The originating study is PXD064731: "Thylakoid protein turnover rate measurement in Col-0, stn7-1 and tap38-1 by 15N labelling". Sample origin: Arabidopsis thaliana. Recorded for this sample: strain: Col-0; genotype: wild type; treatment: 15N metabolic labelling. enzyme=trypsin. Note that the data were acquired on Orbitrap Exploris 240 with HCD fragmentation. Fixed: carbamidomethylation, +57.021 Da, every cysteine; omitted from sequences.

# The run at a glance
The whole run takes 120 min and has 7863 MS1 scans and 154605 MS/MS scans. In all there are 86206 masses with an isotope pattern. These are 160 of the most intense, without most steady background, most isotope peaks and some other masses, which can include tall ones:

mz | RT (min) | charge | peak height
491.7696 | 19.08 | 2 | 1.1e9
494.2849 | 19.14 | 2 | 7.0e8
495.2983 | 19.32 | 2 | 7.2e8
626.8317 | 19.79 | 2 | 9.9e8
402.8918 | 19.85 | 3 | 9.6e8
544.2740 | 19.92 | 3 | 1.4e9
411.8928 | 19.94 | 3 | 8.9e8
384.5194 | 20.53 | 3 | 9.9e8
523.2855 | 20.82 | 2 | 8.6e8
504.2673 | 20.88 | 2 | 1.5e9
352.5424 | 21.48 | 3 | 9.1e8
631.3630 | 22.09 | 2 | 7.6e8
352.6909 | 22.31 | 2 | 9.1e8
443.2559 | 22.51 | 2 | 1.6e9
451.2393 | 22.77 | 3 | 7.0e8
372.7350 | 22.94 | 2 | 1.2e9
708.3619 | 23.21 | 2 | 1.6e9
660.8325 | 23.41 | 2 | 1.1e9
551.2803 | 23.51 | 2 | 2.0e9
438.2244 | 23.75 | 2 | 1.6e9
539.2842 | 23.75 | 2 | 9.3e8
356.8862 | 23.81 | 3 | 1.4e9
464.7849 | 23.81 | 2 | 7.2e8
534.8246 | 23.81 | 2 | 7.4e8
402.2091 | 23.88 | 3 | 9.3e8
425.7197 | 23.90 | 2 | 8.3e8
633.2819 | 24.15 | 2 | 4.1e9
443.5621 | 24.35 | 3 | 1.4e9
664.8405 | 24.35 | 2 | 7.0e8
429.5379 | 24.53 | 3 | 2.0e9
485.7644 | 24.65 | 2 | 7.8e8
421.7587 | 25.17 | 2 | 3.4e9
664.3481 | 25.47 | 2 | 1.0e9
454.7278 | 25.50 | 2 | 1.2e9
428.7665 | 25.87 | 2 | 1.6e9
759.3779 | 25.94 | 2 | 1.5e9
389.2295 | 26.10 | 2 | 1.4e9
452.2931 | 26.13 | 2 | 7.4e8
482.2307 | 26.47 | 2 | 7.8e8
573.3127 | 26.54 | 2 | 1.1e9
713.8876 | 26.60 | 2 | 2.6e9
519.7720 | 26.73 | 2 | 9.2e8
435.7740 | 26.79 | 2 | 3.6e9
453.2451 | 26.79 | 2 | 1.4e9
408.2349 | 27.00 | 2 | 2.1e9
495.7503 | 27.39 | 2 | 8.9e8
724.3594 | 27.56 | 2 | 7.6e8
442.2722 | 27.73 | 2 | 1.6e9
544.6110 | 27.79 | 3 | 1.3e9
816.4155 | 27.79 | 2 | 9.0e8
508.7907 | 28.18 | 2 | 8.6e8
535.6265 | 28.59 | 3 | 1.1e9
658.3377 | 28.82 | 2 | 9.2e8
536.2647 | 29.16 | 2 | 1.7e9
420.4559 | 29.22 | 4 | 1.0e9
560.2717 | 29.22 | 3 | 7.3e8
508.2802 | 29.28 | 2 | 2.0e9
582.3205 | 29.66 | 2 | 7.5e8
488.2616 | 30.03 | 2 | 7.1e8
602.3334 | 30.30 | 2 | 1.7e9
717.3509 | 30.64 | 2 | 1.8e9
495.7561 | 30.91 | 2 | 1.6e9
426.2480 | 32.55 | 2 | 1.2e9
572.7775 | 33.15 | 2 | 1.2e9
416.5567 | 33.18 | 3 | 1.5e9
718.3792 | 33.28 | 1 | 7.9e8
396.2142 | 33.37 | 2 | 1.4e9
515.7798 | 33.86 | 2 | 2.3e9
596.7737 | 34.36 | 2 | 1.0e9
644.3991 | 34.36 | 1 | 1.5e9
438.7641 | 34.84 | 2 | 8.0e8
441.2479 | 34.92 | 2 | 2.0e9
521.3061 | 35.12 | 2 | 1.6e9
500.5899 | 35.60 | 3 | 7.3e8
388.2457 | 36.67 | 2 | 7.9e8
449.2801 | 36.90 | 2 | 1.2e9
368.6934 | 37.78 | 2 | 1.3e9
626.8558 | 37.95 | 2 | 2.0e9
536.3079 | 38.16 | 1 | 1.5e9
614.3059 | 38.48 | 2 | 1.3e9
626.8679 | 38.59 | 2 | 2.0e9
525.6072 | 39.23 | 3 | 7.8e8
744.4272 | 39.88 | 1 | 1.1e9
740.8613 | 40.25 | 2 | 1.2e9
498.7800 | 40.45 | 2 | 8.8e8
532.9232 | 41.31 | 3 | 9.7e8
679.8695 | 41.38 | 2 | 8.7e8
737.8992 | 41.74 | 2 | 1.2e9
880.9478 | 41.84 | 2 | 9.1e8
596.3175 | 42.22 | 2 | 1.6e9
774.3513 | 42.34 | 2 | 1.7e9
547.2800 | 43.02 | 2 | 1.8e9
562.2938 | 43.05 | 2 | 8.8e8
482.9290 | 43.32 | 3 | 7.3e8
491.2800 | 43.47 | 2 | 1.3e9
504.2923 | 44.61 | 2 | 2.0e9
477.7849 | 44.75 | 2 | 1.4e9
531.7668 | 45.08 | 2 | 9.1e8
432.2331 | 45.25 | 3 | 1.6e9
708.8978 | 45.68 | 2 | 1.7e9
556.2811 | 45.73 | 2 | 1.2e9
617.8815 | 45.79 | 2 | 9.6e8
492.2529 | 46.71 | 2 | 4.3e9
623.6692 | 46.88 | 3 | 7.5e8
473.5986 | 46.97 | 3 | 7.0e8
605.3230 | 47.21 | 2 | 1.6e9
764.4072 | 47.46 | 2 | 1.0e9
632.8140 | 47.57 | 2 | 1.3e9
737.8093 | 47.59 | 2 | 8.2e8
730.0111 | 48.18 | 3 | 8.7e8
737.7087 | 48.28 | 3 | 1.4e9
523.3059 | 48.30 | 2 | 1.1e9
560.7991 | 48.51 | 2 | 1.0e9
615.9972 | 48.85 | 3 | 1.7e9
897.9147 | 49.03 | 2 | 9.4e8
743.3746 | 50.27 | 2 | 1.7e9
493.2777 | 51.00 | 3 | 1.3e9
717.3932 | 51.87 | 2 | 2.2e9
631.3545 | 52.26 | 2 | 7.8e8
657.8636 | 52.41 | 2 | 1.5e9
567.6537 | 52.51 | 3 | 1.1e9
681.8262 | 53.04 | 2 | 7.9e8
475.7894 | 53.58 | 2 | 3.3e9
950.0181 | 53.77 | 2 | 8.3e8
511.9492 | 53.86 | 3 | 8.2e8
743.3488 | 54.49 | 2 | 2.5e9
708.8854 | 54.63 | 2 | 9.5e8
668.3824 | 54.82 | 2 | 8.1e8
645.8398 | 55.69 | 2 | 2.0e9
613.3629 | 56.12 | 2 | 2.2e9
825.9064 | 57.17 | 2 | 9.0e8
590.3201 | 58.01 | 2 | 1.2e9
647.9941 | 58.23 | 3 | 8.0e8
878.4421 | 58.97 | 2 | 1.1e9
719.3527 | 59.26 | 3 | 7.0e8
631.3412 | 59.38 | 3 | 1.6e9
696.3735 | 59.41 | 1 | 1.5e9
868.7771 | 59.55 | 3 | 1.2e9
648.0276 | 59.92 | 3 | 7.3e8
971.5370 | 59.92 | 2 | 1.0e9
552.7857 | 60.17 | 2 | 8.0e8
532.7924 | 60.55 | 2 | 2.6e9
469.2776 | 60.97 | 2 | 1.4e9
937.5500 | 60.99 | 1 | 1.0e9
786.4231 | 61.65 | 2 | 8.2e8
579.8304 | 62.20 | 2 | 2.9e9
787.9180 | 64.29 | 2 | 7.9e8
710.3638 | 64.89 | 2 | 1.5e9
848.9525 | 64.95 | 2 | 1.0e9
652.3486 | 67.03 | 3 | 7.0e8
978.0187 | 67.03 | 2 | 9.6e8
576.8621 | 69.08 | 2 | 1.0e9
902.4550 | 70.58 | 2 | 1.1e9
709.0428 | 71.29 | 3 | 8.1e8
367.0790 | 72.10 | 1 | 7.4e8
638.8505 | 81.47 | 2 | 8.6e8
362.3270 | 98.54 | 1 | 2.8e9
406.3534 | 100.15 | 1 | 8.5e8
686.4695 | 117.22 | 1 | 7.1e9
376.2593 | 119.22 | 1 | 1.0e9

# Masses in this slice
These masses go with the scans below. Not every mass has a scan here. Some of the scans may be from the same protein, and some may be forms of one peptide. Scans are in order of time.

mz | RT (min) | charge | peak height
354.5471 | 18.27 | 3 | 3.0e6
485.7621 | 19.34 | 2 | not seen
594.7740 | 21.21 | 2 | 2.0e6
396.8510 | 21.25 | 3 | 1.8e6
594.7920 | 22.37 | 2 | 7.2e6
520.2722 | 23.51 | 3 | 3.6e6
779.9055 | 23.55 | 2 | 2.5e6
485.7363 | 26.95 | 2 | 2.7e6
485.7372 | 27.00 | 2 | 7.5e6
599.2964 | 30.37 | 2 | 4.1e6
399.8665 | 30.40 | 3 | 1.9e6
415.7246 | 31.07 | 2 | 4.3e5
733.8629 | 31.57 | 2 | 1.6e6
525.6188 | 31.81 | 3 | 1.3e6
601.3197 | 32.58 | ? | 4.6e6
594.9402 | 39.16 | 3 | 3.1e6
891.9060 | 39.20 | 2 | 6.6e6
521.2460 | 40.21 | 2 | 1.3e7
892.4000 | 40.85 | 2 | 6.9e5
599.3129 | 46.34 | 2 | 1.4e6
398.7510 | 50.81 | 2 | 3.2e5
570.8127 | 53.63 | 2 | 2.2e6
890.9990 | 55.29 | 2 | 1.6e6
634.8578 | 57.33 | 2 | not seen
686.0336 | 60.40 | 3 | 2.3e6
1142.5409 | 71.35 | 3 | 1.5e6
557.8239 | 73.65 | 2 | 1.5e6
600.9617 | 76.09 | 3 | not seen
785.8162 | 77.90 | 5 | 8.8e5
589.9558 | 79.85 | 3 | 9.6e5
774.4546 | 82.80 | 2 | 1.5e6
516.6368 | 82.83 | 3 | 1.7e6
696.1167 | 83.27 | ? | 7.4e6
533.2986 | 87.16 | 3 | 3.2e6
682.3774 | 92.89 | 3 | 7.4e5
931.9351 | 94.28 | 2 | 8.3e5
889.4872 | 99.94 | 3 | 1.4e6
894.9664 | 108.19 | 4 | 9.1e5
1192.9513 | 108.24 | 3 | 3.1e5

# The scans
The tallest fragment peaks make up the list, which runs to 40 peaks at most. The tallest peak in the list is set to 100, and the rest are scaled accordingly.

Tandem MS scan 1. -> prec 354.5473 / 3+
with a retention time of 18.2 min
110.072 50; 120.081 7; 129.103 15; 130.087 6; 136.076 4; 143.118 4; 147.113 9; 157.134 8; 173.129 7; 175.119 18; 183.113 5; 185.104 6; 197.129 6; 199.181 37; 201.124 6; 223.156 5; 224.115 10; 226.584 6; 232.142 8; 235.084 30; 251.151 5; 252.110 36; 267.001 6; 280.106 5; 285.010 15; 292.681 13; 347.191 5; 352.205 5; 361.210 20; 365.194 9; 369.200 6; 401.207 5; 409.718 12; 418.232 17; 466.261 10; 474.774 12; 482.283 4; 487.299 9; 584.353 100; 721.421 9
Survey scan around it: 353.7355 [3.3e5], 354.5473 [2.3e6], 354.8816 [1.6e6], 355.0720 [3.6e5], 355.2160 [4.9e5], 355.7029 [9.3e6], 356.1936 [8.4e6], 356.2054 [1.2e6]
Ranking: {"LINHPNVVR": "confident, 99%"}
From: non-specific serine/threonine protein kinase (AT9943_LOCUS19735, A0A7G2FA97)
Matched peaks: 584.353 -> y5; 110.072 -> H immonium; 199.181 -> a2; 252.110 -> internal-NH; 361.210 -> y6(2+); 175.119 -> y1; 418.232 -> y7(2+); 292.681 -> y5(2+); 409.718 -> y7-17(2+); 474.774 -> y8(2+); 466.261 -> y8-17(2+); 224.115 -> internal-NH-28; 487.299 -> y4; 365.194 -> internal-INH

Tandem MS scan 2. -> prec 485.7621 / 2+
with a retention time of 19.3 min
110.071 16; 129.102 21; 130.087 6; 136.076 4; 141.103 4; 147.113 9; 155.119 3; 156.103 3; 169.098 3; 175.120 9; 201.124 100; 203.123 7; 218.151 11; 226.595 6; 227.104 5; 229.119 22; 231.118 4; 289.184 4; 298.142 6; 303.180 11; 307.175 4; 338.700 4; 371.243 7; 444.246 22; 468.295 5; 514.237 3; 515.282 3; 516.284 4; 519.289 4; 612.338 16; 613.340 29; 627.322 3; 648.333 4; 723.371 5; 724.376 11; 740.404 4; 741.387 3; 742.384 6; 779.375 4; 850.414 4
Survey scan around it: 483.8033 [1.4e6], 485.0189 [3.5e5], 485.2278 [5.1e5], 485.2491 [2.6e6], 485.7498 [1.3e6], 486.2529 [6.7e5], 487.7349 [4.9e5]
Ranking: {"VMILSHDR": "leaning, 70%"}
From: Small ribosomal subunit protein bS1c (RPS1, Q93VC7), if the peptide is right
Matched peaks: 110.071 -> H immonium; 175.120 -> y1; 203.123 -> a2; 723.371 -> y6-17; 740.404 -> y6; 231.118 -> b2; 627.322 -> y5; 514.237 -> y4

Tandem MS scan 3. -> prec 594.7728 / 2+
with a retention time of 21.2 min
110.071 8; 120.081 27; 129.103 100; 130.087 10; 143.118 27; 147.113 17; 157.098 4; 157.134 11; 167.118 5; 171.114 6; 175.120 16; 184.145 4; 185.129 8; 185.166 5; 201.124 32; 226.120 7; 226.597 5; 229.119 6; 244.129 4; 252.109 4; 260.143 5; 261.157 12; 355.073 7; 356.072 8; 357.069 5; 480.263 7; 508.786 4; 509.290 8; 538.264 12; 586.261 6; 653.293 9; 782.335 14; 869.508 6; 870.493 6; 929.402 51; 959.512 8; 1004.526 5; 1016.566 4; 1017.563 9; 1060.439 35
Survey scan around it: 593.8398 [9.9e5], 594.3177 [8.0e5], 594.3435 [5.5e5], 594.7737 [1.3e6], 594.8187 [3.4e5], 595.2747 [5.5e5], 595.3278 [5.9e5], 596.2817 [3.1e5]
Ranking: {"KMFEDAYER": "confident, 99%"}
From: Small ribosomal subunit protein bS1c (RPS1, Q93VC7)
Matched peaks: 929.402 -> y7; 1060.439 -> y8; 120.081 -> F immonium; 175.120 -> y1; 782.335 -> y6; 538.264 -> y4; 653.293 -> y5; 586.261 -> prec-17(2+); 260.143 -> b2

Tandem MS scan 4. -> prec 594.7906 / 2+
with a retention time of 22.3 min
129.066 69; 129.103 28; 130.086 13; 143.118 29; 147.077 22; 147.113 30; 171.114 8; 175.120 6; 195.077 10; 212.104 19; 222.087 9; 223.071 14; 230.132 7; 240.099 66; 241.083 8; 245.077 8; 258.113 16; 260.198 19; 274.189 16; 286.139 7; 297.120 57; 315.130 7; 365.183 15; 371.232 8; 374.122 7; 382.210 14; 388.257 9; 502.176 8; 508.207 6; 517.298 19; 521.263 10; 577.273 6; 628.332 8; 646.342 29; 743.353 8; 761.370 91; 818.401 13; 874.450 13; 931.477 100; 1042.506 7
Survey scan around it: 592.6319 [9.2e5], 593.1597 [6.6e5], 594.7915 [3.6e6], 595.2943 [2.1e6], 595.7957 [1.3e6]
Ranking: {"EQGLDEEQLK": "confident, 99%"}
From: non-specific serine/threonine protein kinase (AT9943_LOCUS19735, A0A7G2FA97)
Matched peaks: 931.477 -> y8; 761.370 -> y6; 240.099 -> b2-18; 297.120 -> b3-18; 147.113 -> y1; 646.342 -> y5; 143.118 -> internal-GL-28; 129.103 -> y1-18; 517.298 -> y4; 260.198 -> y2; 258.113 -> b2; 130.086 -> y1-17; 874.450 -> y7; 521.263 -> y9-18(2+); 388.257 -> y3; 502.176 -> internal-DEEQ; 743.353 -> y6-18; 245.077 -> internal-DE; 241.083 -> b2-17; 628.332 -> y5-18; 371.232 -> y3-17; 171.114 -> internal-GL; 286.139 -> internal-GLD; 374.122 -> internal-DEE; 315.130 -> b3; 1042.506 -> y9-17

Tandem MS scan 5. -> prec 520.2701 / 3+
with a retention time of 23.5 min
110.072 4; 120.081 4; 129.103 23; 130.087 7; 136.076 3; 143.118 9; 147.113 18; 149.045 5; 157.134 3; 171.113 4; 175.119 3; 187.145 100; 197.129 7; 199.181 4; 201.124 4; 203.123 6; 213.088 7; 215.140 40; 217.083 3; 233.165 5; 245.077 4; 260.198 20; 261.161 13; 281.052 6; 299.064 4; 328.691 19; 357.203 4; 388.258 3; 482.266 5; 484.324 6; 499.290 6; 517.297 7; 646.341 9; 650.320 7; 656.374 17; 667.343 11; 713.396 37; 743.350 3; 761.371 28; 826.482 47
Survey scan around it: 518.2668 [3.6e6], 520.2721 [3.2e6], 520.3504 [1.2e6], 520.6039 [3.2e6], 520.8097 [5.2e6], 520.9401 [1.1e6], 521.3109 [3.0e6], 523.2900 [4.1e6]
Relative to scan 4, the neutral mass is about 370.22 Da heavier. Shared peaks include scan 4's y1, y2, y3, y4, y5 and y6.
Ranking: {"ELKEQGLDEEQLK": "confident, 99%"}
From: non-specific serine/threonine protein kinase (AT9943_LOCUS19735, A0A7G2FA97)
Matched peaks: 215.140 -> a2; 761.371 -> y6; 129.103 -> y1-18; 260.198 -> y2; 147.113 -> y1; 667.343 -> b6-18; 646.341 -> y5; 517.297 -> y4; 130.087 -> y1-17; 499.290 -> y4-18; 482.266 -> b4-18; 388.258 -> y3; 743.350 -> y6-18

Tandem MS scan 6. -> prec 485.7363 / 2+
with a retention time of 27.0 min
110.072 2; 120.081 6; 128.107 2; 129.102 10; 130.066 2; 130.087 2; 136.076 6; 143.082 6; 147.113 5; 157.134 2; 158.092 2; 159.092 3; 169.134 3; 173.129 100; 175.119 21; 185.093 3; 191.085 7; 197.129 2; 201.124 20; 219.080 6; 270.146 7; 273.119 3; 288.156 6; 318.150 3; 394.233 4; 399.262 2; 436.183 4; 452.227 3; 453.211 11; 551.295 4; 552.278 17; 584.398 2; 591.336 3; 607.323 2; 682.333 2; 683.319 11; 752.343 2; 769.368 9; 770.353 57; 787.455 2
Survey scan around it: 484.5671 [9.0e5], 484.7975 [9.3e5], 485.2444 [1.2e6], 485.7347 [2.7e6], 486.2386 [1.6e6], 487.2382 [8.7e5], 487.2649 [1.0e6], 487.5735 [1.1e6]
Ranking: {"SLSMVYN(deam)R": "confident, 99%"}
From: ATP synthase gamma chain 1, chloroplastic (ATPC1, Q01908)
Matched peaks: 173.129 -> a2; 770.353 -> y6; 175.119 -> y1; 201.124 -> b2; 552.278 -> y4; 453.211 -> y3; 683.319 -> y5; 191.085 -> internal-SM-28; 270.146 -> b3-18; 288.156 -> b3; 219.080 -> internal-SM; 136.076 -> Y immonium; 436.183 -> y3-17; 318.150 -> internal-SMV; 273.119 -> y2-17; 158.092 -> y1-17; 752.343 -> y6-18

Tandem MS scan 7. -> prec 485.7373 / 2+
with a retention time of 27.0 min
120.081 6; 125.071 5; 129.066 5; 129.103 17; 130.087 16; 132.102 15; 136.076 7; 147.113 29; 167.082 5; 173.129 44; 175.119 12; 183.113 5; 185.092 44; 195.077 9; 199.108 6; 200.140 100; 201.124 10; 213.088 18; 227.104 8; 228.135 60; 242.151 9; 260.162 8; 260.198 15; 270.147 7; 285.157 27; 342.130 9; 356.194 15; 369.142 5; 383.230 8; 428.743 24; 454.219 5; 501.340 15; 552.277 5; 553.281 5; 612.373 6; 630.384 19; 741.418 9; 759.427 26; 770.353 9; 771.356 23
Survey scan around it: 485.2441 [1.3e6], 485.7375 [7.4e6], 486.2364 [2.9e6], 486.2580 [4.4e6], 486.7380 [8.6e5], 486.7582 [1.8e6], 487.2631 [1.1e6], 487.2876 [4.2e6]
Ranking: {"SLSMVYN(deam)R": "tentative, 45%"}
From: ATP synthase gamma chain 1, chloroplastic (ATPC1, Q01908), if the peptide is right
Matched peaks: 173.129 -> a2; 175.119 -> y1; 201.124 -> b2; 770.353 -> y6; 260.162 -> a3; 270.147 -> b3-18; 136.076 -> Y immonium; 183.113 -> b2-18; 552.277 -> y4

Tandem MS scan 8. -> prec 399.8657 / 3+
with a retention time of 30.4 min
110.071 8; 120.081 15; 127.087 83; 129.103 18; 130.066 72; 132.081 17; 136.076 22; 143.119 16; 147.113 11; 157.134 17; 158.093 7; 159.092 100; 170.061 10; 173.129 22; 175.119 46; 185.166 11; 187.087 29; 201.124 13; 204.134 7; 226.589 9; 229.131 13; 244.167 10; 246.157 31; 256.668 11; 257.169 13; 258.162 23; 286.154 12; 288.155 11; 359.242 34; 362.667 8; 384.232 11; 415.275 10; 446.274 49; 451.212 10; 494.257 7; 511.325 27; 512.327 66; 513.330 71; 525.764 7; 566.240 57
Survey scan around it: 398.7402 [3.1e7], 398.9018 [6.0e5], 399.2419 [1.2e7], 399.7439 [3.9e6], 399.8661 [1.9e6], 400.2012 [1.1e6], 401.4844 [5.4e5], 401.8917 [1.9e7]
Ranking: {"RMYDWSLAR": "confident, 99%"}
From: non-specific serine/threonine protein kinase (AT9943_LOCUS19735, A0A7G2FA97)
Matched peaks: 159.092 -> W immonium; 566.240 -> b4; 446.274 -> y4; 175.119 -> y1; 359.242 -> y3; 246.157 -> y2; 136.076 -> Y immonium; 229.131 -> y2-17; 451.212 -> b3; 158.093 -> y1-17

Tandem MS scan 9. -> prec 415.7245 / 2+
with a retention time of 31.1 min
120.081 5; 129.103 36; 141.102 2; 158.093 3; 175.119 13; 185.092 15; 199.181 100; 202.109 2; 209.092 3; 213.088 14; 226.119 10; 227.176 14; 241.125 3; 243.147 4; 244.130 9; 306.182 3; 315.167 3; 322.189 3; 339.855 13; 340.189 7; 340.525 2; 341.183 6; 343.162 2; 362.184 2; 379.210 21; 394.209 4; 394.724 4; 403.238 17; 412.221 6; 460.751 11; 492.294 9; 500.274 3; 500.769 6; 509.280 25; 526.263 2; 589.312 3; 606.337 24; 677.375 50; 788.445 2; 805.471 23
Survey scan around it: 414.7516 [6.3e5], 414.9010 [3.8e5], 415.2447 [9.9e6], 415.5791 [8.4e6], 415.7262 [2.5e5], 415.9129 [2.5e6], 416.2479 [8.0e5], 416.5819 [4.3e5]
Ranking: unknown

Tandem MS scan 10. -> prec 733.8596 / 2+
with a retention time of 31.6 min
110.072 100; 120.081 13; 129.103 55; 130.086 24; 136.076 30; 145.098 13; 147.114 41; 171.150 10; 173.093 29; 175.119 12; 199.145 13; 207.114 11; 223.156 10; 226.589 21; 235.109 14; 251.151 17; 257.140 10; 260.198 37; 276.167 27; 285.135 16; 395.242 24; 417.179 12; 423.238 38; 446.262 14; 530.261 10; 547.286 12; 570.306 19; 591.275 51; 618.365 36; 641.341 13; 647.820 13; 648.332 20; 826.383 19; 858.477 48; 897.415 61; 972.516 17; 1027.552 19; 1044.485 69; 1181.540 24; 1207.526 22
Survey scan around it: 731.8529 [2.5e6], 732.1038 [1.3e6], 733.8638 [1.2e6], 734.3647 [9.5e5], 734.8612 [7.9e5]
Ranking: {"TALHFACGYGELK": "confident, 99%"}
From: Ankyrin repeat domain-containing protein 2A (AKR2A, Q9SAR5)
Matched peaks: 110.072 -> H immonium; 1044.485 -> y9; 897.415 -> y8; 129.103 -> y1-18; 591.275 -> y10(2+); 147.114 -> y1; 423.238 -> b4; 260.198 -> y2; 136.076 -> Y immonium; 173.093 -> b2; 1181.540 -> y10; 395.242 -> a4; 130.086 -> y1-17; 1207.526 -> b11; 648.332 -> y6-18; 570.306 -> b5; 826.383 -> y7; 251.151 -> internal-LH; 285.135 -> internal-HF; 446.262 -> y4; 145.098 -> a2; 641.341 -> b6; 647.820 -> y11(2+); 120.081 -> F immonium; 223.156 -> internal-LH-28; 257.140 -> internal-HF-28

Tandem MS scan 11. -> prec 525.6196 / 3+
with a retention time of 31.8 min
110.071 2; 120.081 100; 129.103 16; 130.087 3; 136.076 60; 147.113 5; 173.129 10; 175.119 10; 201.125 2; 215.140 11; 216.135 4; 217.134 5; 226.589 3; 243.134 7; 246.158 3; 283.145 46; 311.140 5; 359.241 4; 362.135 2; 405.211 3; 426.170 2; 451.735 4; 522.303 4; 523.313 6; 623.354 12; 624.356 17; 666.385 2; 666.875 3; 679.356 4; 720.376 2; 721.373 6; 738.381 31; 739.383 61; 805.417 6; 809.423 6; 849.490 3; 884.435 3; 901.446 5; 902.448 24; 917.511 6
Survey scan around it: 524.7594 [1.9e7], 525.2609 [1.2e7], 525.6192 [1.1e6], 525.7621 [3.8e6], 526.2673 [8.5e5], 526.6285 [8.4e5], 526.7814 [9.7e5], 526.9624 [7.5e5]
Ranking: {"IEEASKPLGFDIQK": "fairly confident, 90%"}
From: non-specific serine/threonine protein kinase (AT9943_LOCUS19735, A0A7G2FA97)
Matched peaks: 120.081 -> F immonium; 738.381 -> b7-17; 129.103 -> y1-18; 215.140 -> a2; 243.134 -> b2; 917.511 -> y8; 523.313 -> y9(2+); 147.113 -> y1; 666.875 -> y12(2+); 130.087 -> y1-17
Apparently also in the isolation window: FYDTYIAR/2 at m/z 524.76, with 175.119 -> y1; 246.158 -> y2; 311.140 -> b2; 359.241 -> y3; 426.170 -> b3; 522.303 -> y4; 623.354 -> y5; 901.446 -> y7

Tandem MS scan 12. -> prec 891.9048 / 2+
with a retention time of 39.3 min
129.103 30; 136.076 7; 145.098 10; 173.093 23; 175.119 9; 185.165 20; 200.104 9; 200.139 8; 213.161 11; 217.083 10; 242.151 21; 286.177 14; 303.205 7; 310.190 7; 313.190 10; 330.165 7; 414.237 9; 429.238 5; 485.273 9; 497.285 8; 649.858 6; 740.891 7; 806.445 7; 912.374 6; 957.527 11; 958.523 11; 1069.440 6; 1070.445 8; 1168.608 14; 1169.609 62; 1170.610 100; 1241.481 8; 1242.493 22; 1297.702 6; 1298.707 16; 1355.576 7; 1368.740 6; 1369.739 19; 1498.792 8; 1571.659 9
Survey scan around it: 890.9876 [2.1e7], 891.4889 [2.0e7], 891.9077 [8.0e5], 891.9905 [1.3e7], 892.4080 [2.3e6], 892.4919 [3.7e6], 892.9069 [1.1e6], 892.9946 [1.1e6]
Ranking: {"VISELGDSAFEDQCGR": "fairly confident, 90%"}
From: Beta carbonic anhydrase 1, chloroplastic (BCA1, P27140)
Matched peaks: 185.165 -> a2; 213.161 -> b2; 175.119 -> y1; 1070.445 -> y9 13C; 1241.481 -> y11; 1069.440 -> y9; 429.238 -> b4
Apparently also in the isolation window: TAIQAKPDSVYFVVSR/2 at m/z 890.99, with 173.093 -> b2; 286.177 -> b3; 414.237 -> b4; 485.273 -> b5; 1168.608 -> y10

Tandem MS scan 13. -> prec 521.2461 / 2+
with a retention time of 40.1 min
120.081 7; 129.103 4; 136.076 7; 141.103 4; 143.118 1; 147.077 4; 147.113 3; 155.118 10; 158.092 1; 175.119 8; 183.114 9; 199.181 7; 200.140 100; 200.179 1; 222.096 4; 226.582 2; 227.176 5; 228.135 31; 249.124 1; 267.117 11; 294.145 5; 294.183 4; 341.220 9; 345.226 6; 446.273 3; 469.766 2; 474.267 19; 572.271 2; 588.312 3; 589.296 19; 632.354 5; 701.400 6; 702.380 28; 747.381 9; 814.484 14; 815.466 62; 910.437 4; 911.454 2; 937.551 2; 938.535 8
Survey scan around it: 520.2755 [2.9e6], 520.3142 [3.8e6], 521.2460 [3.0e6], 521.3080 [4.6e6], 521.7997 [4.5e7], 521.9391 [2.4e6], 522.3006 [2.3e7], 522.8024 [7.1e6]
Ranking: {"MYDWSLAR": "fairly confident, 90%"}
From: non-specific serine/threonine protein kinase (AT9943_LOCUS19735, A0A7G2FA97)
Matched peaks: 267.117 -> a2; 747.381 -> y6; 175.119 -> y1; 136.076 -> Y immonium; 632.354 -> y5; 910.437 -> y7; 446.273 -> y4; 158.092 -> y1-17

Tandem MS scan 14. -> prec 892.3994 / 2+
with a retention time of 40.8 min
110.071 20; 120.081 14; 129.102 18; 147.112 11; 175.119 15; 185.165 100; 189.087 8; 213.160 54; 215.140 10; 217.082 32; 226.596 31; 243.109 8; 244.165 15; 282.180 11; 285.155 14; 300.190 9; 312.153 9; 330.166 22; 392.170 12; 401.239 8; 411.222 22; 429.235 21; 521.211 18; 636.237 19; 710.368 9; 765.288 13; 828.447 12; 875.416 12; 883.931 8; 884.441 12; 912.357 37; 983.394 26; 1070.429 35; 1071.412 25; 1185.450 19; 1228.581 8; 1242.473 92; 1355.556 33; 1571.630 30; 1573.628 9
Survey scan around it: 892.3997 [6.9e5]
Relative to scan 12, the neutral mass is about 0.99 Da heavier. Recurring here: scan 12's b2, b4 and y1. Moved by the same mass: scan 12's y9 to 1070.429, y11 to 1242.473.
Ranking: {"VISELGDSAFEDQ(deam)CGR": "confident, 99%"}
From: Beta carbonic anhydrase 1, chloroplastic (BCA1, P27140)
Matched peaks: 185.165 -> a2; 1242.473 -> y11; 213.160 -> b2; 912.357 -> y7; 1070.429 -> y9; 1355.556 -> y12; 217.082 -> internal-SE; 1571.630 -> y14; 983.394 -> y8; 411.222 -> b4-18; 330.166 -> internal-ISE; 429.235 -> b4; 636.237 -> y5; 1185.450 -> y10; 521.211 -> y4; 175.119 -> y1; 120.081 -> F immonium; 765.288 -> y6; 392.170 -> y3; 282.180 -> b3-18; 300.190 -> b3; 189.087 -> internal-SE-28; 401.239 -> a4

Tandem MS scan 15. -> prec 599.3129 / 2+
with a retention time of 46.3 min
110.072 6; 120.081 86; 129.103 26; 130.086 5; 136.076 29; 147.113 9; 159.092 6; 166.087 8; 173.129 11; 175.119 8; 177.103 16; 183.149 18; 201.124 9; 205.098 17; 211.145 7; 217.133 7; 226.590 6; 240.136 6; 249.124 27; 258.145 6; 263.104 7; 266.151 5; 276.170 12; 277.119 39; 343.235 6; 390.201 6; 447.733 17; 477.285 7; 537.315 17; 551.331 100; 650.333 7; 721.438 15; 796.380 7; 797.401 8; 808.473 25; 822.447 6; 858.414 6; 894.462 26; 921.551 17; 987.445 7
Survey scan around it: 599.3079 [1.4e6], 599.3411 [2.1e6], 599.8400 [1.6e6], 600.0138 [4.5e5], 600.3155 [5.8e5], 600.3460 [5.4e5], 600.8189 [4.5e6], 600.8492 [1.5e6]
Ranking: {"GFVPFSQ(deam)ISSK": "fairly confident, 90%"}
From: Small ribosomal subunit protein bS1c (RPS1, Q93VC7)
Matched peaks: 120.081 -> F immonium; 894.462 -> y8; 129.103 -> y1-18; 205.098 -> b2; 447.733 -> y8(2+); 177.103 -> a2; 276.170 -> a3; 147.113 -> y1; 797.401 -> y7; 650.333 -> y6; 390.201 -> y7-18(2+); 130.086 -> y1-17

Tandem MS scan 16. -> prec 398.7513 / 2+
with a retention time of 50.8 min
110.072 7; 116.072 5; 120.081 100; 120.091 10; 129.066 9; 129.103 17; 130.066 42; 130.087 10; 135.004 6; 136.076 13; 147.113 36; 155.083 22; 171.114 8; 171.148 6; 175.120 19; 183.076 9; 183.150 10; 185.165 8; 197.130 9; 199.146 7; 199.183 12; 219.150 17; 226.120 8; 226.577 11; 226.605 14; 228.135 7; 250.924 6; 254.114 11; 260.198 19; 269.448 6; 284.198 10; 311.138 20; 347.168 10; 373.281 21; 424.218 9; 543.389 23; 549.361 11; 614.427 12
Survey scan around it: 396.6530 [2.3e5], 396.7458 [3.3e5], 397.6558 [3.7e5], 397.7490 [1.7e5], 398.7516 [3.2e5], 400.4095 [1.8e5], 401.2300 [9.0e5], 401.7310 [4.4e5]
Ranking: {"(pyro)-QAAGLLLK": "confident, 99%"}
From: Transportin-1 (TRN1, Q8H0U4)
Matched peaks: 147.113 -> y1; 543.389 -> y5; 155.083 -> a2; 373.281 -> y3; 311.138 -> b4; 260.198 -> y2; 129.103 -> y1-18; 614.427 -> y6; 254.114 -> b3; 130.087 -> y1-17; 284.198 -> internal-GLL; 424.218 -> b5; 183.076 -> b2; 226.120 -> a3

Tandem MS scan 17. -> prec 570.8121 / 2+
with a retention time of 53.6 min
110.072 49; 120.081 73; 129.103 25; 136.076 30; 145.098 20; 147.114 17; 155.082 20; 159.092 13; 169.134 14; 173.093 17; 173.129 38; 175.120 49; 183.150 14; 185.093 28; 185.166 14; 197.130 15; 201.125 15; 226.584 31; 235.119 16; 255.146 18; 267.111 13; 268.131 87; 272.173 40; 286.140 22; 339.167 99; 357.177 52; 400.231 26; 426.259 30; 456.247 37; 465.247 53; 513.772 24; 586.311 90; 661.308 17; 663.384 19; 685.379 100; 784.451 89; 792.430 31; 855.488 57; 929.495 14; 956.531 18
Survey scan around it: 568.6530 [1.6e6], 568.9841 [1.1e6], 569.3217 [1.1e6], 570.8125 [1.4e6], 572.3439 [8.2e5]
Ranking: {"(ac)-AATAVVWQPR": "confident, 99%"}
From: Transportin-1 (TRN1, Q8H0U4)
Matched peaks: 685.379 -> y5; 339.167 -> b4-18; 586.311 -> y4; 784.451 -> y6; 268.131 -> b3-18; 855.488 -> y7; 357.177 -> b4; 175.120 -> y1; 272.173 -> y2; 456.247 -> b5; 185.093 -> b2; 400.231 -> y3; 286.140 -> b3; 145.098 -> internal-AT-28; 155.082 -> internal-AT-18; 255.146 -> y2-17; 956.531 -> y8; 173.093 -> internal-AT; 159.092 -> W immonium

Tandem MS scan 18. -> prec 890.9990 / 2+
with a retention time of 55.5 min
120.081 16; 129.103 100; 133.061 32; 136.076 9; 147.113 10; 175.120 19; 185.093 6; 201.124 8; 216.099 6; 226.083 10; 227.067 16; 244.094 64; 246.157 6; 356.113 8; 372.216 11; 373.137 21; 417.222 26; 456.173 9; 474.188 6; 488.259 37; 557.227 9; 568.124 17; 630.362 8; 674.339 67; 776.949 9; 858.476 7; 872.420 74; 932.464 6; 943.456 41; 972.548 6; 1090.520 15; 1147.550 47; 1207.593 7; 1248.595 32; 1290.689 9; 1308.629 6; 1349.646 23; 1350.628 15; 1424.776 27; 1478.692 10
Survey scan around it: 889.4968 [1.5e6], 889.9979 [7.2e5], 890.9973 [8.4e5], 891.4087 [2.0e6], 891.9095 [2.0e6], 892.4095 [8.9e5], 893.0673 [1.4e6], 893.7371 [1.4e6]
Ranking: {"DLKPENLLLDAQGNLK": "fairly confident, 90%"}
From: non-specific serine/threonine protein kinase (AT9943_LOCUS19735, A0A7G2FA97)
Matched peaks: 129.103 -> y1-18; 1424.776 -> y13; 147.113 -> y1; 776.949 -> y14(2+); 201.124 -> a2; 630.362 -> y6; 858.476 -> y8

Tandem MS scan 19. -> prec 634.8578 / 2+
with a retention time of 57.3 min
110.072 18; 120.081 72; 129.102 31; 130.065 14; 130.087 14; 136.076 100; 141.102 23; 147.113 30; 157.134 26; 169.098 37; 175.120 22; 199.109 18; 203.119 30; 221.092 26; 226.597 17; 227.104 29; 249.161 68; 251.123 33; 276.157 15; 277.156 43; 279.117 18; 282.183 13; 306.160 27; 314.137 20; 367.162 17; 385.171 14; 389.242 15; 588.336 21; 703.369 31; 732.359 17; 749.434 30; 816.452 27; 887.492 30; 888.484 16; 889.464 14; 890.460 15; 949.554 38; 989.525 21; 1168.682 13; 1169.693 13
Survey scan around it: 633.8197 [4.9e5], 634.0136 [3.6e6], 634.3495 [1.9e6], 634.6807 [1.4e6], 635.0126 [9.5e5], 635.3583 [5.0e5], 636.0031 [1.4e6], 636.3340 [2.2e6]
Ranking: {"YGVSLLFTNVR": "fairly confident, 90%"}
From: MGS-like domain-containing protein (At2g35040, A0A5S9X4B6)
Matched peaks: 136.076 -> Y immonium; 120.081 -> F immonium; 949.554 -> y8; 749.434 -> y6; 221.092 -> b2; 175.120 -> y1

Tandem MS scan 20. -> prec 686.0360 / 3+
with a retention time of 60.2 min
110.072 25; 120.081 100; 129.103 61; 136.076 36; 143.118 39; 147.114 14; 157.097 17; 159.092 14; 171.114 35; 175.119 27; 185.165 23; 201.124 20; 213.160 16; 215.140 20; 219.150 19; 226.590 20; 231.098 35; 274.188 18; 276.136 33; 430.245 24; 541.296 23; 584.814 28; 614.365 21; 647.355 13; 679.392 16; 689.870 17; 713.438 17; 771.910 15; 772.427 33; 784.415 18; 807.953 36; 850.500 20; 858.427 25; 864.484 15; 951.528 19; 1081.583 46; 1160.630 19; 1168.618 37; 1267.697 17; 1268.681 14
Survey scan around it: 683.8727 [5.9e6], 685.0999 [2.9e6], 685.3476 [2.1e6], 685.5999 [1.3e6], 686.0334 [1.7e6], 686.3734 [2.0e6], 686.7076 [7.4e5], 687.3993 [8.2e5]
Ranking: {"VATEIFQVSPSLHMIEVR": "confident, 99%"}
From: non-specific serine/threonine protein kinase (AT9943_LOCUS19735, A0A7G2FA97)
Matched peaks: 120.081 -> F immonium; 1081.583 -> y9; 143.118 -> a2; 1168.618 -> y10; 231.098 -> internal-TE; 171.114 -> b2; 276.136 -> internal-FQ; 584.814 -> y10(2+); 175.119 -> y1; 110.072 -> H immonium; 541.296 -> y9(2+); 201.124 -> internal-SL; 274.188 -> y2; 784.415 -> y6; 1267.697 -> y11; 689.870 -> y12-17(2+); 771.910 -> y13(2+); 647.355 -> y5

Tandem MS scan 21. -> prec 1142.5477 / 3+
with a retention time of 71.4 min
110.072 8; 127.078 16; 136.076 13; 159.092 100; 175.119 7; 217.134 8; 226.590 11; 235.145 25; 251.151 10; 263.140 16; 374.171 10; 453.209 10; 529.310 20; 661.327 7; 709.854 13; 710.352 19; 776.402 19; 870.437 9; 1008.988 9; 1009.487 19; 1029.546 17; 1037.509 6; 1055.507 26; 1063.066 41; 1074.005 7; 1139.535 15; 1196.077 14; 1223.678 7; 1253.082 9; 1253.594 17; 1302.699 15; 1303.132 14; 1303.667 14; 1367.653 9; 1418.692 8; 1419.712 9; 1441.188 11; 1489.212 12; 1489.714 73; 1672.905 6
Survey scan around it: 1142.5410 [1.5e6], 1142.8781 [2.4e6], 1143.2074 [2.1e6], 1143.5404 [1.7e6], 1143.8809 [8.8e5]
Ranking: {"YVWPFEVDIMEPSREEPPPQEPEDVGPTR": "fairly confident, 90%"}
From: non-specific serine/threonine protein kinase (AT9943_LOCUS19735, A0A7G2FA97)
Matched peaks: 159.092 -> W immonium; 235.145 -> a2; 529.310 -> y5; 710.352 -> y13(2+) 13C; 1009.487 -> y18(2+) 13C; 1253.594 -> y22(2+) 13C; 263.140 -> b2; 136.076 -> Y immonium; 709.854 -> y13(2+); 1489.212 -> y26(2+); 374.171 -> internal-PFE; 870.437 -> y8; 1008.988 -> y18(2+); 1253.082 -> y22(2+); 1418.692 -> y13; 661.327 -> y12(2+); 175.119 -> y1

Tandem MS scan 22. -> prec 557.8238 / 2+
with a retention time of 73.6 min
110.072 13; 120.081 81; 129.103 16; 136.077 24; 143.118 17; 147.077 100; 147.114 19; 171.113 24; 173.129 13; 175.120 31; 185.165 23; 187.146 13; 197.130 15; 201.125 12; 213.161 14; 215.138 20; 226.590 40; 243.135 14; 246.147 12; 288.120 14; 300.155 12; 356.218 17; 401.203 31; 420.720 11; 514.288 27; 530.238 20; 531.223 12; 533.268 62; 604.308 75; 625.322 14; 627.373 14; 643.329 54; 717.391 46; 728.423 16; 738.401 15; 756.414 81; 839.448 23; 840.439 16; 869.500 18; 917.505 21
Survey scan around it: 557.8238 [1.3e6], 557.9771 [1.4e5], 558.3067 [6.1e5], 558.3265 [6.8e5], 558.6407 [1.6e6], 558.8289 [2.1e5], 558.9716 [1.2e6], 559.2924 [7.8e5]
Ranking: {"ITGEILEIVAG": "fairly confident, 95%"}
From: ATP synthase gamma chain 1, chloroplastic (ATPC1, Q01908) (or a close relative)
Matched peaks: 147.077 -> y2; 756.414 -> b7; 401.203 -> b4; 514.288 -> b5; 215.138 -> b2; 869.500 -> b8; 356.218 -> internal-EIL; 728.423 -> a7; 197.130 -> b2-18; 738.401 -> b7-18; 627.373 -> b6; 288.120 -> internal-TGE; 187.146 -> a2; 300.155 -> internal-GEI; 246.147 -> y3

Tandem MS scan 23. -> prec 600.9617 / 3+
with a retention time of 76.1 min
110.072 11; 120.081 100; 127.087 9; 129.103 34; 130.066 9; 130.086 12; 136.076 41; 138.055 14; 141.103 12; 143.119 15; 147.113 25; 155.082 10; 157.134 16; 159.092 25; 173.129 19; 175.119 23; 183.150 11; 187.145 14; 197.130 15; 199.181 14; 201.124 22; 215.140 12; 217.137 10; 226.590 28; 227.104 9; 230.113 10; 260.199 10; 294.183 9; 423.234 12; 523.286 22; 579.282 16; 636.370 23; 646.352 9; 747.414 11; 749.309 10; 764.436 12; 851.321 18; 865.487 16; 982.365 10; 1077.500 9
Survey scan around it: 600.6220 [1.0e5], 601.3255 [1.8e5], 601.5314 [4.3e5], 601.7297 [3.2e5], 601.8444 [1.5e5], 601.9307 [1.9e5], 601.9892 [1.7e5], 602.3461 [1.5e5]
Ranking: {"ALGIGEGFSSASQDWFK at M+1": "tentative, 60%"}
From: Protein ROOT HAIR DEFECTIVE 3 homolog 1 (At1g72960, Q9SSN0), if the peptide is right
Matched peaks: 120.081 -> F immonium; 129.103 -> y1-18; 147.113 -> y1; 159.092 -> W immonium; 523.286 -> b6-18; 157.134 -> a2; 130.086 -> y1-17; 1077.500 -> b12; 294.183 -> y2

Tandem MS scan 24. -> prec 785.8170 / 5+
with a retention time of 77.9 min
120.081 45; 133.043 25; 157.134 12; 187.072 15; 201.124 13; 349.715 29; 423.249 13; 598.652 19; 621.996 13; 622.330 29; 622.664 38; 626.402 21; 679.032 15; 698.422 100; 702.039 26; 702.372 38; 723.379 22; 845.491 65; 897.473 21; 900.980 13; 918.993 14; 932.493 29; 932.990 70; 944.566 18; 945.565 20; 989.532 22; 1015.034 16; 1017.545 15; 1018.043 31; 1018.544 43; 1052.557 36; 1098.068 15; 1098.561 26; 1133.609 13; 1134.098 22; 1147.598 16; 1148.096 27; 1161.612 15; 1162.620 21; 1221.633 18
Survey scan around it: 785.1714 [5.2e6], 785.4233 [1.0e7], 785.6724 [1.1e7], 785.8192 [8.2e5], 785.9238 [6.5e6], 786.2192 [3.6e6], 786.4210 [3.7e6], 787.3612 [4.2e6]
Ranking: {"AIGTEGLVAGQVVDISSEGLDLNDVGLEHLEFIHLHK": "tentative, 60%"}
From: Heterodimeric geranylgeranyl pyrophosphate synthase large subunit 1, chloroplastic (GGPPS1, P34802), if the peptide is right
Matched peaks: 120.081 -> F immonium; 1015.034 -> y17(2+); 900.980 -> y15(2+); 157.134 -> a2

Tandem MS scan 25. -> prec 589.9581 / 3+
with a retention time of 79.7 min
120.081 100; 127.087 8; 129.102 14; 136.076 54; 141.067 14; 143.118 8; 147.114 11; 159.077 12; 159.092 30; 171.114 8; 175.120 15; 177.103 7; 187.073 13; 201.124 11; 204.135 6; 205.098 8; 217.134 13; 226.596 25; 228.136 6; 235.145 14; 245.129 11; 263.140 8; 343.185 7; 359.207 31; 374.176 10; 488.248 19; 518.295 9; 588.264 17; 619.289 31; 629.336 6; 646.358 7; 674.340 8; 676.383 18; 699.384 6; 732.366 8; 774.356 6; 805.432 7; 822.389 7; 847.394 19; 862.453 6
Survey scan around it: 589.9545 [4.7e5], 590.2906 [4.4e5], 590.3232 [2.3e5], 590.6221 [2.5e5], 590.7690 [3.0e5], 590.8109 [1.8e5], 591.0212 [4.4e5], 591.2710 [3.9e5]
Ranking: {"YVWPFEVDIMEPSR": "confident, 99%"}
From: non-specific serine/threonine protein kinase (AT9943_LOCUS19735, A0A7G2FA97)
Matched peaks: 120.081 -> F immonium; 136.076 -> Y immonium; 359.207 -> y3; 619.289 -> y5; 159.092 -> W immonium; 488.248 -> y4; 847.394 -> y7; 588.264 -> internal-PFEVD; 175.120 -> y1; 235.145 -> a2; 245.129 -> b2-18; 374.176 -> internal-PFE; 732.366 -> y6; 263.140 -> b2; 822.389 -> b6

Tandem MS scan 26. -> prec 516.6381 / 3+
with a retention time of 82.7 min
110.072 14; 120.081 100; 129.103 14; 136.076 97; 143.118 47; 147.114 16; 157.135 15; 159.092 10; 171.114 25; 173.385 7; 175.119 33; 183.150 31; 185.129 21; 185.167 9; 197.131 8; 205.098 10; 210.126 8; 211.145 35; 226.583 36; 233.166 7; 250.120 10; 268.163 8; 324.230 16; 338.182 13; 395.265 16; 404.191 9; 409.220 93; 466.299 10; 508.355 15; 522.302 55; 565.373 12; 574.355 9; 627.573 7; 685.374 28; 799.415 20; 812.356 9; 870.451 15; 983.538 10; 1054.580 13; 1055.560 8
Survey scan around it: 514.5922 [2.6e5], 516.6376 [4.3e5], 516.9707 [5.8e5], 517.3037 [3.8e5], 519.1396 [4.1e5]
Ranking: {"VAPLLALANYIAYR": "confident, 99%"}
From: Heterodimeric geranylgeranyl pyrophosphate synthase large subunit 1, chloroplastic (GGPPS1, P34802)
Matched peaks: 136.076 -> Y immonium; 409.220 -> y3; 522.302 -> y4; 143.118 -> a2; 211.145 -> internal-PL; 175.119 -> y1; 183.150 -> internal-PL-28; 685.374 -> y5; 171.114 -> b2; 185.129 -> internal-LA; 799.415 -> y6; 324.230 -> internal-PLL; 395.265 -> internal-APLL; 870.451 -> y7; 508.355 -> internal-PLLAL; 157.135 -> internal-LA-28; 1054.580 -> y9; 338.182 -> y2; 565.373 -> b6; 983.538 -> y8; 268.163 -> b3

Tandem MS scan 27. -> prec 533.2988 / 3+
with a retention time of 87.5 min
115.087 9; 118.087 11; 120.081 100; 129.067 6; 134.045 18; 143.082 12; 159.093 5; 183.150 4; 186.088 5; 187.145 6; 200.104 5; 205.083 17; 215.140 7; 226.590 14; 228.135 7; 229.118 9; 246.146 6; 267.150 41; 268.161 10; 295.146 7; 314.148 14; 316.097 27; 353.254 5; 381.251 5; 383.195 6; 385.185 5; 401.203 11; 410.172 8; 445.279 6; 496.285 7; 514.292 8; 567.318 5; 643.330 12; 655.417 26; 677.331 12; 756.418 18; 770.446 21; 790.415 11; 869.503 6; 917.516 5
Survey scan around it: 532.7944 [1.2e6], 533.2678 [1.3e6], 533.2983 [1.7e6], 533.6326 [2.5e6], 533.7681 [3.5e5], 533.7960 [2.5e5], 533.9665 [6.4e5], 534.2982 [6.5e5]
Compared with scan 22, the neutral mass is about 483.24 Da heavier. The peaks in common include that scan's b2, b4, b5, b7 and b8.
Ranking: {"ITGEILEIVAGANAQV": "fairly confident, 90%"}
From: ATP synthase gamma chain 1, chloroplastic (ATPC1, Q01908)
Matched peaks: 756.418 -> b7; 401.203 -> b4; 118.087 -> y1; 229.118 -> y2-17; 514.292 -> b5; 215.140 -> b2; 228.135 -> y2-18; 869.503 -> b8; 246.146 -> y2; 187.145 -> a2; 383.195 -> b4-18

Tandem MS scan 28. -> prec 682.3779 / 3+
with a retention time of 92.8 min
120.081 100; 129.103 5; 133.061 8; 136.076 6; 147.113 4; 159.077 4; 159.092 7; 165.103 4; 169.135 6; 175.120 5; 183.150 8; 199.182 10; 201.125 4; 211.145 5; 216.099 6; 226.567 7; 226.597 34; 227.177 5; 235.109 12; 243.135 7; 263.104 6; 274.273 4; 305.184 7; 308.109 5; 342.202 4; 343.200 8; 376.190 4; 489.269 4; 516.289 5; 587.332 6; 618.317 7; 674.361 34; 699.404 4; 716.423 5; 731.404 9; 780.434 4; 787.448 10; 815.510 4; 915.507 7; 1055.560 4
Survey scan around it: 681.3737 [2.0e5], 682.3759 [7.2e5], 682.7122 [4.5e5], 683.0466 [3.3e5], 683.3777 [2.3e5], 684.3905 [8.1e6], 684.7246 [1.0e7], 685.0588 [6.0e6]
Ranking: {"LLDFLEIASQQLSANLNR": "confident, 99%"}
From: Transportin-1 (TRN1, Q8H0U4)
Matched peaks: 120.081 -> F immonium; 674.361 -> y6; 235.109 -> internal-DF-28; 787.448 -> y7; 199.182 -> a2; 731.404 -> b6; 243.135 -> internal-LE; 915.507 -> b8; 263.104 -> internal-DF; 587.332 -> y5; 216.099 -> internal-SQ; 516.289 -> y4; 175.120 -> y1; 227.177 -> b2; 201.125 -> internal-LS; 342.202 -> b3; 489.269 -> b4; 159.077 -> internal-AS; 376.190 -> internal-LDF

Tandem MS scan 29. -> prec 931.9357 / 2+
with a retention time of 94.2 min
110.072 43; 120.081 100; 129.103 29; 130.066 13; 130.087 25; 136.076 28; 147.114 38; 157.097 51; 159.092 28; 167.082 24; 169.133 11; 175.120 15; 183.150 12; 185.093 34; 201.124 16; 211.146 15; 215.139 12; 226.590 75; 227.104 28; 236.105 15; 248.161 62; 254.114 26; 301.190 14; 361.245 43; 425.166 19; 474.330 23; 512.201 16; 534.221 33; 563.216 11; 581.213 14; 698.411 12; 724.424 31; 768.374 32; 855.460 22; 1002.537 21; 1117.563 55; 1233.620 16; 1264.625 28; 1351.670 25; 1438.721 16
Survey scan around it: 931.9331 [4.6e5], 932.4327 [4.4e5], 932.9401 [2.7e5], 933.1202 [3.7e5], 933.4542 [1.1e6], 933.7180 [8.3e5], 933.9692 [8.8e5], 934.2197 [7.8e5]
Ranking: {"(pyro)-QSEPSSFDFMSYIITK": "confident, 99%"}
From: Heterodimeric geranylgeranyl pyrophosphate synthase large subunit 1, chloroplastic (GGPPS1, P34802)
Matched peaks: 120.081 -> F immonium; 248.161 -> y2; 1117.563 -> y9; 157.097 -> internal-PS-28; 361.245 -> y3; 147.114 -> y1; 185.093 -> internal-PS; 534.221 -> internal-PSSFD; 768.374 -> y13(2+); 724.424 -> y6; 129.103 -> y1-18; 227.104 -> internal-EP; 136.076 -> Y immonium; 1264.625 -> y10; 1351.670 -> y11; 130.087 -> y1-17; 167.082 -> internal-PS-18; 474.330 -> y4; 855.460 -> y7; 1002.537 -> y8; 425.166 -> b4; 512.201 -> b5; 215.139 -> internal-IT

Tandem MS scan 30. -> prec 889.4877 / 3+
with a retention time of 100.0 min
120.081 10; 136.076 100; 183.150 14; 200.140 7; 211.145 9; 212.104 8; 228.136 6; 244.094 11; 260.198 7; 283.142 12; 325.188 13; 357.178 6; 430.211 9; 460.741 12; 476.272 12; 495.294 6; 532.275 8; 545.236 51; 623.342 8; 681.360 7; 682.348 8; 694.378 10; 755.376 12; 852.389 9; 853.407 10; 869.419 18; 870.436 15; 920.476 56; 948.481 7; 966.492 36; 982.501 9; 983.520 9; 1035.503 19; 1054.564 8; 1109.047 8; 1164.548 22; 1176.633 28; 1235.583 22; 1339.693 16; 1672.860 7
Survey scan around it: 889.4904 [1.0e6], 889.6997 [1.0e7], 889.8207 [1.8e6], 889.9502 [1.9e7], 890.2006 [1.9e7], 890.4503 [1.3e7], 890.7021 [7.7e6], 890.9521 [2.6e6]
Against scan 26, this peptide measures about 1118.55 Da heavier. Shared peaks include that scan's y7, y8 and y9.
Ranking: {"DQLLGFDSDKVAPLLALANYIAYR": "tentative, 60%"}
From: Heterodimeric geranylgeranyl pyrophosphate synthase large subunit 1, chloroplastic (GGPPS1, P34802), if the peptide is right
Matched peaks: 136.076 -> Y immonium; 966.492 -> y8-17; 870.436 -> y7; 244.094 -> b2; 120.081 -> F immonium; 853.407 -> y7-17; 983.520 -> y8; 1054.564 -> y9; 357.178 -> b3

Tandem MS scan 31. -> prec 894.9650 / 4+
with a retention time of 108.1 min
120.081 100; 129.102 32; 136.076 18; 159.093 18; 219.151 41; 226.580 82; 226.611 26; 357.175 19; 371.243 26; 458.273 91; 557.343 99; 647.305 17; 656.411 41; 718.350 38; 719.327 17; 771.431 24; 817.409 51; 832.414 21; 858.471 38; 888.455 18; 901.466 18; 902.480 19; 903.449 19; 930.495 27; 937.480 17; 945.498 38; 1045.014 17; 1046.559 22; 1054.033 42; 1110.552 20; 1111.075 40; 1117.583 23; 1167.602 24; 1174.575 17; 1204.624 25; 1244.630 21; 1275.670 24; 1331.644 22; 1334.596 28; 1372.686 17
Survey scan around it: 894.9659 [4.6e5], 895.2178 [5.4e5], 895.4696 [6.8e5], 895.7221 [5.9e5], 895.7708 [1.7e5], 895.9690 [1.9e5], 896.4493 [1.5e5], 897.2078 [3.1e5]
Ranking: {"VFGEDVAVLAGDALLSFAFEHLASATSSDVVSPVR": "confident, 99%"}
From: Heterodimeric geranylgeranyl pyrophosphate synthase large subunit 1, chloroplastic (GGPPS1, P34802)
Matched peaks: 120.081 -> F immonium; 557.343 -> y5; 458.273 -> y4; 817.409 -> b8; 1054.033 -> y20(2+); 656.411 -> y6; 219.151 -> a2; 858.471 -> y8; 718.350 -> b7; 945.498 -> y9; 930.495 -> b9; 371.243 -> y3; 1204.624 -> y12; 771.431 -> y7; 1275.670 -> y13; 1117.583 -> y11; 1046.559 -> y10; 1244.630 -> b13; 1110.552 -> y21(2+); 357.175 -> internal-LAGD; 901.466 -> y17(2+); 647.305 -> b6; 1045.014 -> y20-18(2+)

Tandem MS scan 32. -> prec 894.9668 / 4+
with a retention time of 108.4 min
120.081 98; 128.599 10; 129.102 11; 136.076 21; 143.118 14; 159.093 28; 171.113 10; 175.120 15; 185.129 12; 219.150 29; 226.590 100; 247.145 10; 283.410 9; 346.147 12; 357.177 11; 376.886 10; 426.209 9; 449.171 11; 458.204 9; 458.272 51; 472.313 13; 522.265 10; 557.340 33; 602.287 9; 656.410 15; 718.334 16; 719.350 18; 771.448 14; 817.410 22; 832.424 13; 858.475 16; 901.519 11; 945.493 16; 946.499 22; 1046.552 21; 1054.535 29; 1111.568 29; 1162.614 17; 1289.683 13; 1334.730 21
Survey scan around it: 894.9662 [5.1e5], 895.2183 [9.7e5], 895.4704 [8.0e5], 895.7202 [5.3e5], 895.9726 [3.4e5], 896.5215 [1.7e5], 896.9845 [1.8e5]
The same precursor as scan 31 and at about the same time. Shared peaks include scan 31's b8, y4, y5, y6, y7, y8, y9 and y10.
Ranking: {"VFGEDVAVLAGDALLSFAFEHLASATSSDVVSPVR": "fairly confident, 90%"}
From: Heterodimeric geranylgeranyl pyrophosphate synthase large subunit 1, chloroplastic (GGPPS1, P34802)
Matched peaks: 120.081 -> F immonium; 458.272 -> y4; 557.340 -> y5; 219.150 -> a2; 817.410 -> b8; 1046.552 -> y10; 858.475 -> y8; 718.334 -> b7; 945.493 -> y9; 656.410 -> y6; 175.120 -> y1; 771.448 -> y7; 143.118 -> internal-VA-28; 185.129 -> internal-LA; 357.177 -> internal-LAGD; 449.171 -> internal-FGED; 171.113 -> internal-VA; 247.145 -> b2

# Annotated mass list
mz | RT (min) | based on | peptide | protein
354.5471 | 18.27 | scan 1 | LINHPNVVR | non-specific serine/threonine protein kinase (A0A7G2FA97)
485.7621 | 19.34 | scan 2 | VMILSHDR (uncertain) | RPS1, if the peptide is right
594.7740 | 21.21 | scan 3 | KMFEDAYER | RPS1
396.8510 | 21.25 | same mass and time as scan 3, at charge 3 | KMFEDAYER | RPS1
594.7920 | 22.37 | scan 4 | EQGLDEEQLK | non-specific serine/threonine protein kinase (A0A7G2FA97)
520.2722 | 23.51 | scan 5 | ELKEQGLDEEQLK | non-specific serine/threonine protein kinase (A0A7G2FA97)
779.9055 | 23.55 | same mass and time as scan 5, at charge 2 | ELKEQGLDEEQLK | non-specific serine/threonine protein kinase (A0A7G2FA97)
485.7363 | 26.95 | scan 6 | SLSMVYN(deam)R | ATPC1
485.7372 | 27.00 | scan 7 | SLSMVYN(deam)R (only a guess) | ATPC1, if the peptide is right
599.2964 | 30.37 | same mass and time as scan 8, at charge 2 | RMYDWSLAR | non-specific serine/threonine protein kinase (A0A7G2FA97)
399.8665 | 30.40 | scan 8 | RMYDWSLAR | non-specific serine/threonine protein kinase (A0A7G2FA97)
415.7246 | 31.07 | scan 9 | unassigned | -
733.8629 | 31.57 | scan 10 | TALHFACGYGELK | AKR2A
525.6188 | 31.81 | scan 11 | IEEASKPLGFDIQK | non-specific serine/threonine protein kinase (A0A7G2FA97)
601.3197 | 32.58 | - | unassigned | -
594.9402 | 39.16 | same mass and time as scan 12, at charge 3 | VISELGDSAFEDQCGR | BCA1
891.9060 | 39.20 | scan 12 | VISELGDSAFEDQCGR | BCA1
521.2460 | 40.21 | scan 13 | MYDWSLAR | non-specific serine/threonine protein kinase (A0A7G2FA97)
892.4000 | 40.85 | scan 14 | VISELGDSAFEDQ(deam)CGR | BCA1
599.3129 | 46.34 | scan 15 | GFVPFSQ(deam)ISSK | RPS1
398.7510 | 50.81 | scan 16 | (pyro)-QAAGLLLK | TRN1
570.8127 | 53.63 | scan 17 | (ac)-AATAVVWQPR | TRN1
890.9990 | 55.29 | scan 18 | DLKPENLLLDAQGNLK | non-specific serine/threonine protein kinase (A0A7G2FA97)
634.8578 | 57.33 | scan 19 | YGVSLLFTNVR | MGS-like domain-containing protein (A0A5S9X4B6)
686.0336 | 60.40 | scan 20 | VATEIFQVSPSLHMIEVR | non-specific serine/threonine protein kinase (A0A7G2FA97)
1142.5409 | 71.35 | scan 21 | YVWPFEVDIMEPSREEPPPQEPEDVGPTR | non-specific serine/threonine protein kinase (A0A7G2FA97)
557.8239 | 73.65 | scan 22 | ITGEILEIVAG | ATPC1 (or a close relative)
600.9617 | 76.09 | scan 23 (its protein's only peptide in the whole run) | ALGIGEGFSSASQDWFK at M+1 (uncertain) | At1g72960, if the peptide is right (rests on one peptide)
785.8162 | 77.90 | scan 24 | AIGTEGLVAGQVVDISSEGLDLNDVGLEHLEFIHLHK (uncertain) | GGPPS1, if the peptide is right
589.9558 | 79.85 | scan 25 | YVWPFEVDIMEPSR | non-specific serine/threonine protein kinase (A0A7G2FA97)
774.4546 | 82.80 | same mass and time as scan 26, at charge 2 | VAPLLALANYIAYR | GGPPS1
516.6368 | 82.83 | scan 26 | VAPLLALANYIAYR | GGPPS1
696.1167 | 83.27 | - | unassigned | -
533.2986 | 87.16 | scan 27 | ITGEILEIVAGANAQV | ATPC1
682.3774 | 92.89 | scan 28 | LLDFLEIASQQLSANLNR | TRN1
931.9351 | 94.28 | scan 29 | (pyro)-QSEPSSFDFMSYIITK | GGPPS1
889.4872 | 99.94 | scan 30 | DQLLGFDSDKVAPLLALANYIAYR (uncertain) | GGPPS1, if the peptide is right
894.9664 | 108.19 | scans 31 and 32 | VFGEDVAVLAGDALLSFAFEHLASATSSDVVSPVR | GGPPS1
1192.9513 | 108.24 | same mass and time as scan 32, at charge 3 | VFGEDVAVLAGDALLSFAFEHLASATSSDVVSPVR | GGPPS1

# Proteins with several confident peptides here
- Scans 1, 4, 5, 8, 11, 13, 18, 20, 21 and 25: 10 peptides of non-specific serine/threonine protein kinase (AT9943_LOCUS19735, A0A7G2FA97). These scans cover residues 67-75, 136-151, 354-367, 387-404, 557-569, 589-597 and 604-632 of its 654 residues.
- Scans 3 and 15: 2 peptides of Small ribosomal subunit protein bS1c (RPS1, Q93VC7). These scans cover residues 61-69 and 211-221 of its 416 residues. Scan 2 may belong here too.
- Scans 6, 22 and 27: 3 peptides of ATP synthase gamma chain 1, chloroplastic (ATPC1, Q01908). These scans cover residues 345-352 and 358-373 of its 373 residues. 1 of the peptides could also come from a close relative. Scan 7 may belong here too.
- Scans 16, 17 and 28: 3 peptides of Transportin-1 (TRN1, Q8H0U4). These scans cover residues 2-11, 70-77 and 703-720 of its 891 residues.
- Scans 26, 29, 31 and 32: 3 peptides of Heterodimeric geranylgeranyl pyrophosphate synthase large subunit 1, chloroplastic (GGPPS1, P34802). These scans cover residues 68-83, 175-209 and 356-369 of its 371 residues. Scans 24 and 30 may belong here too.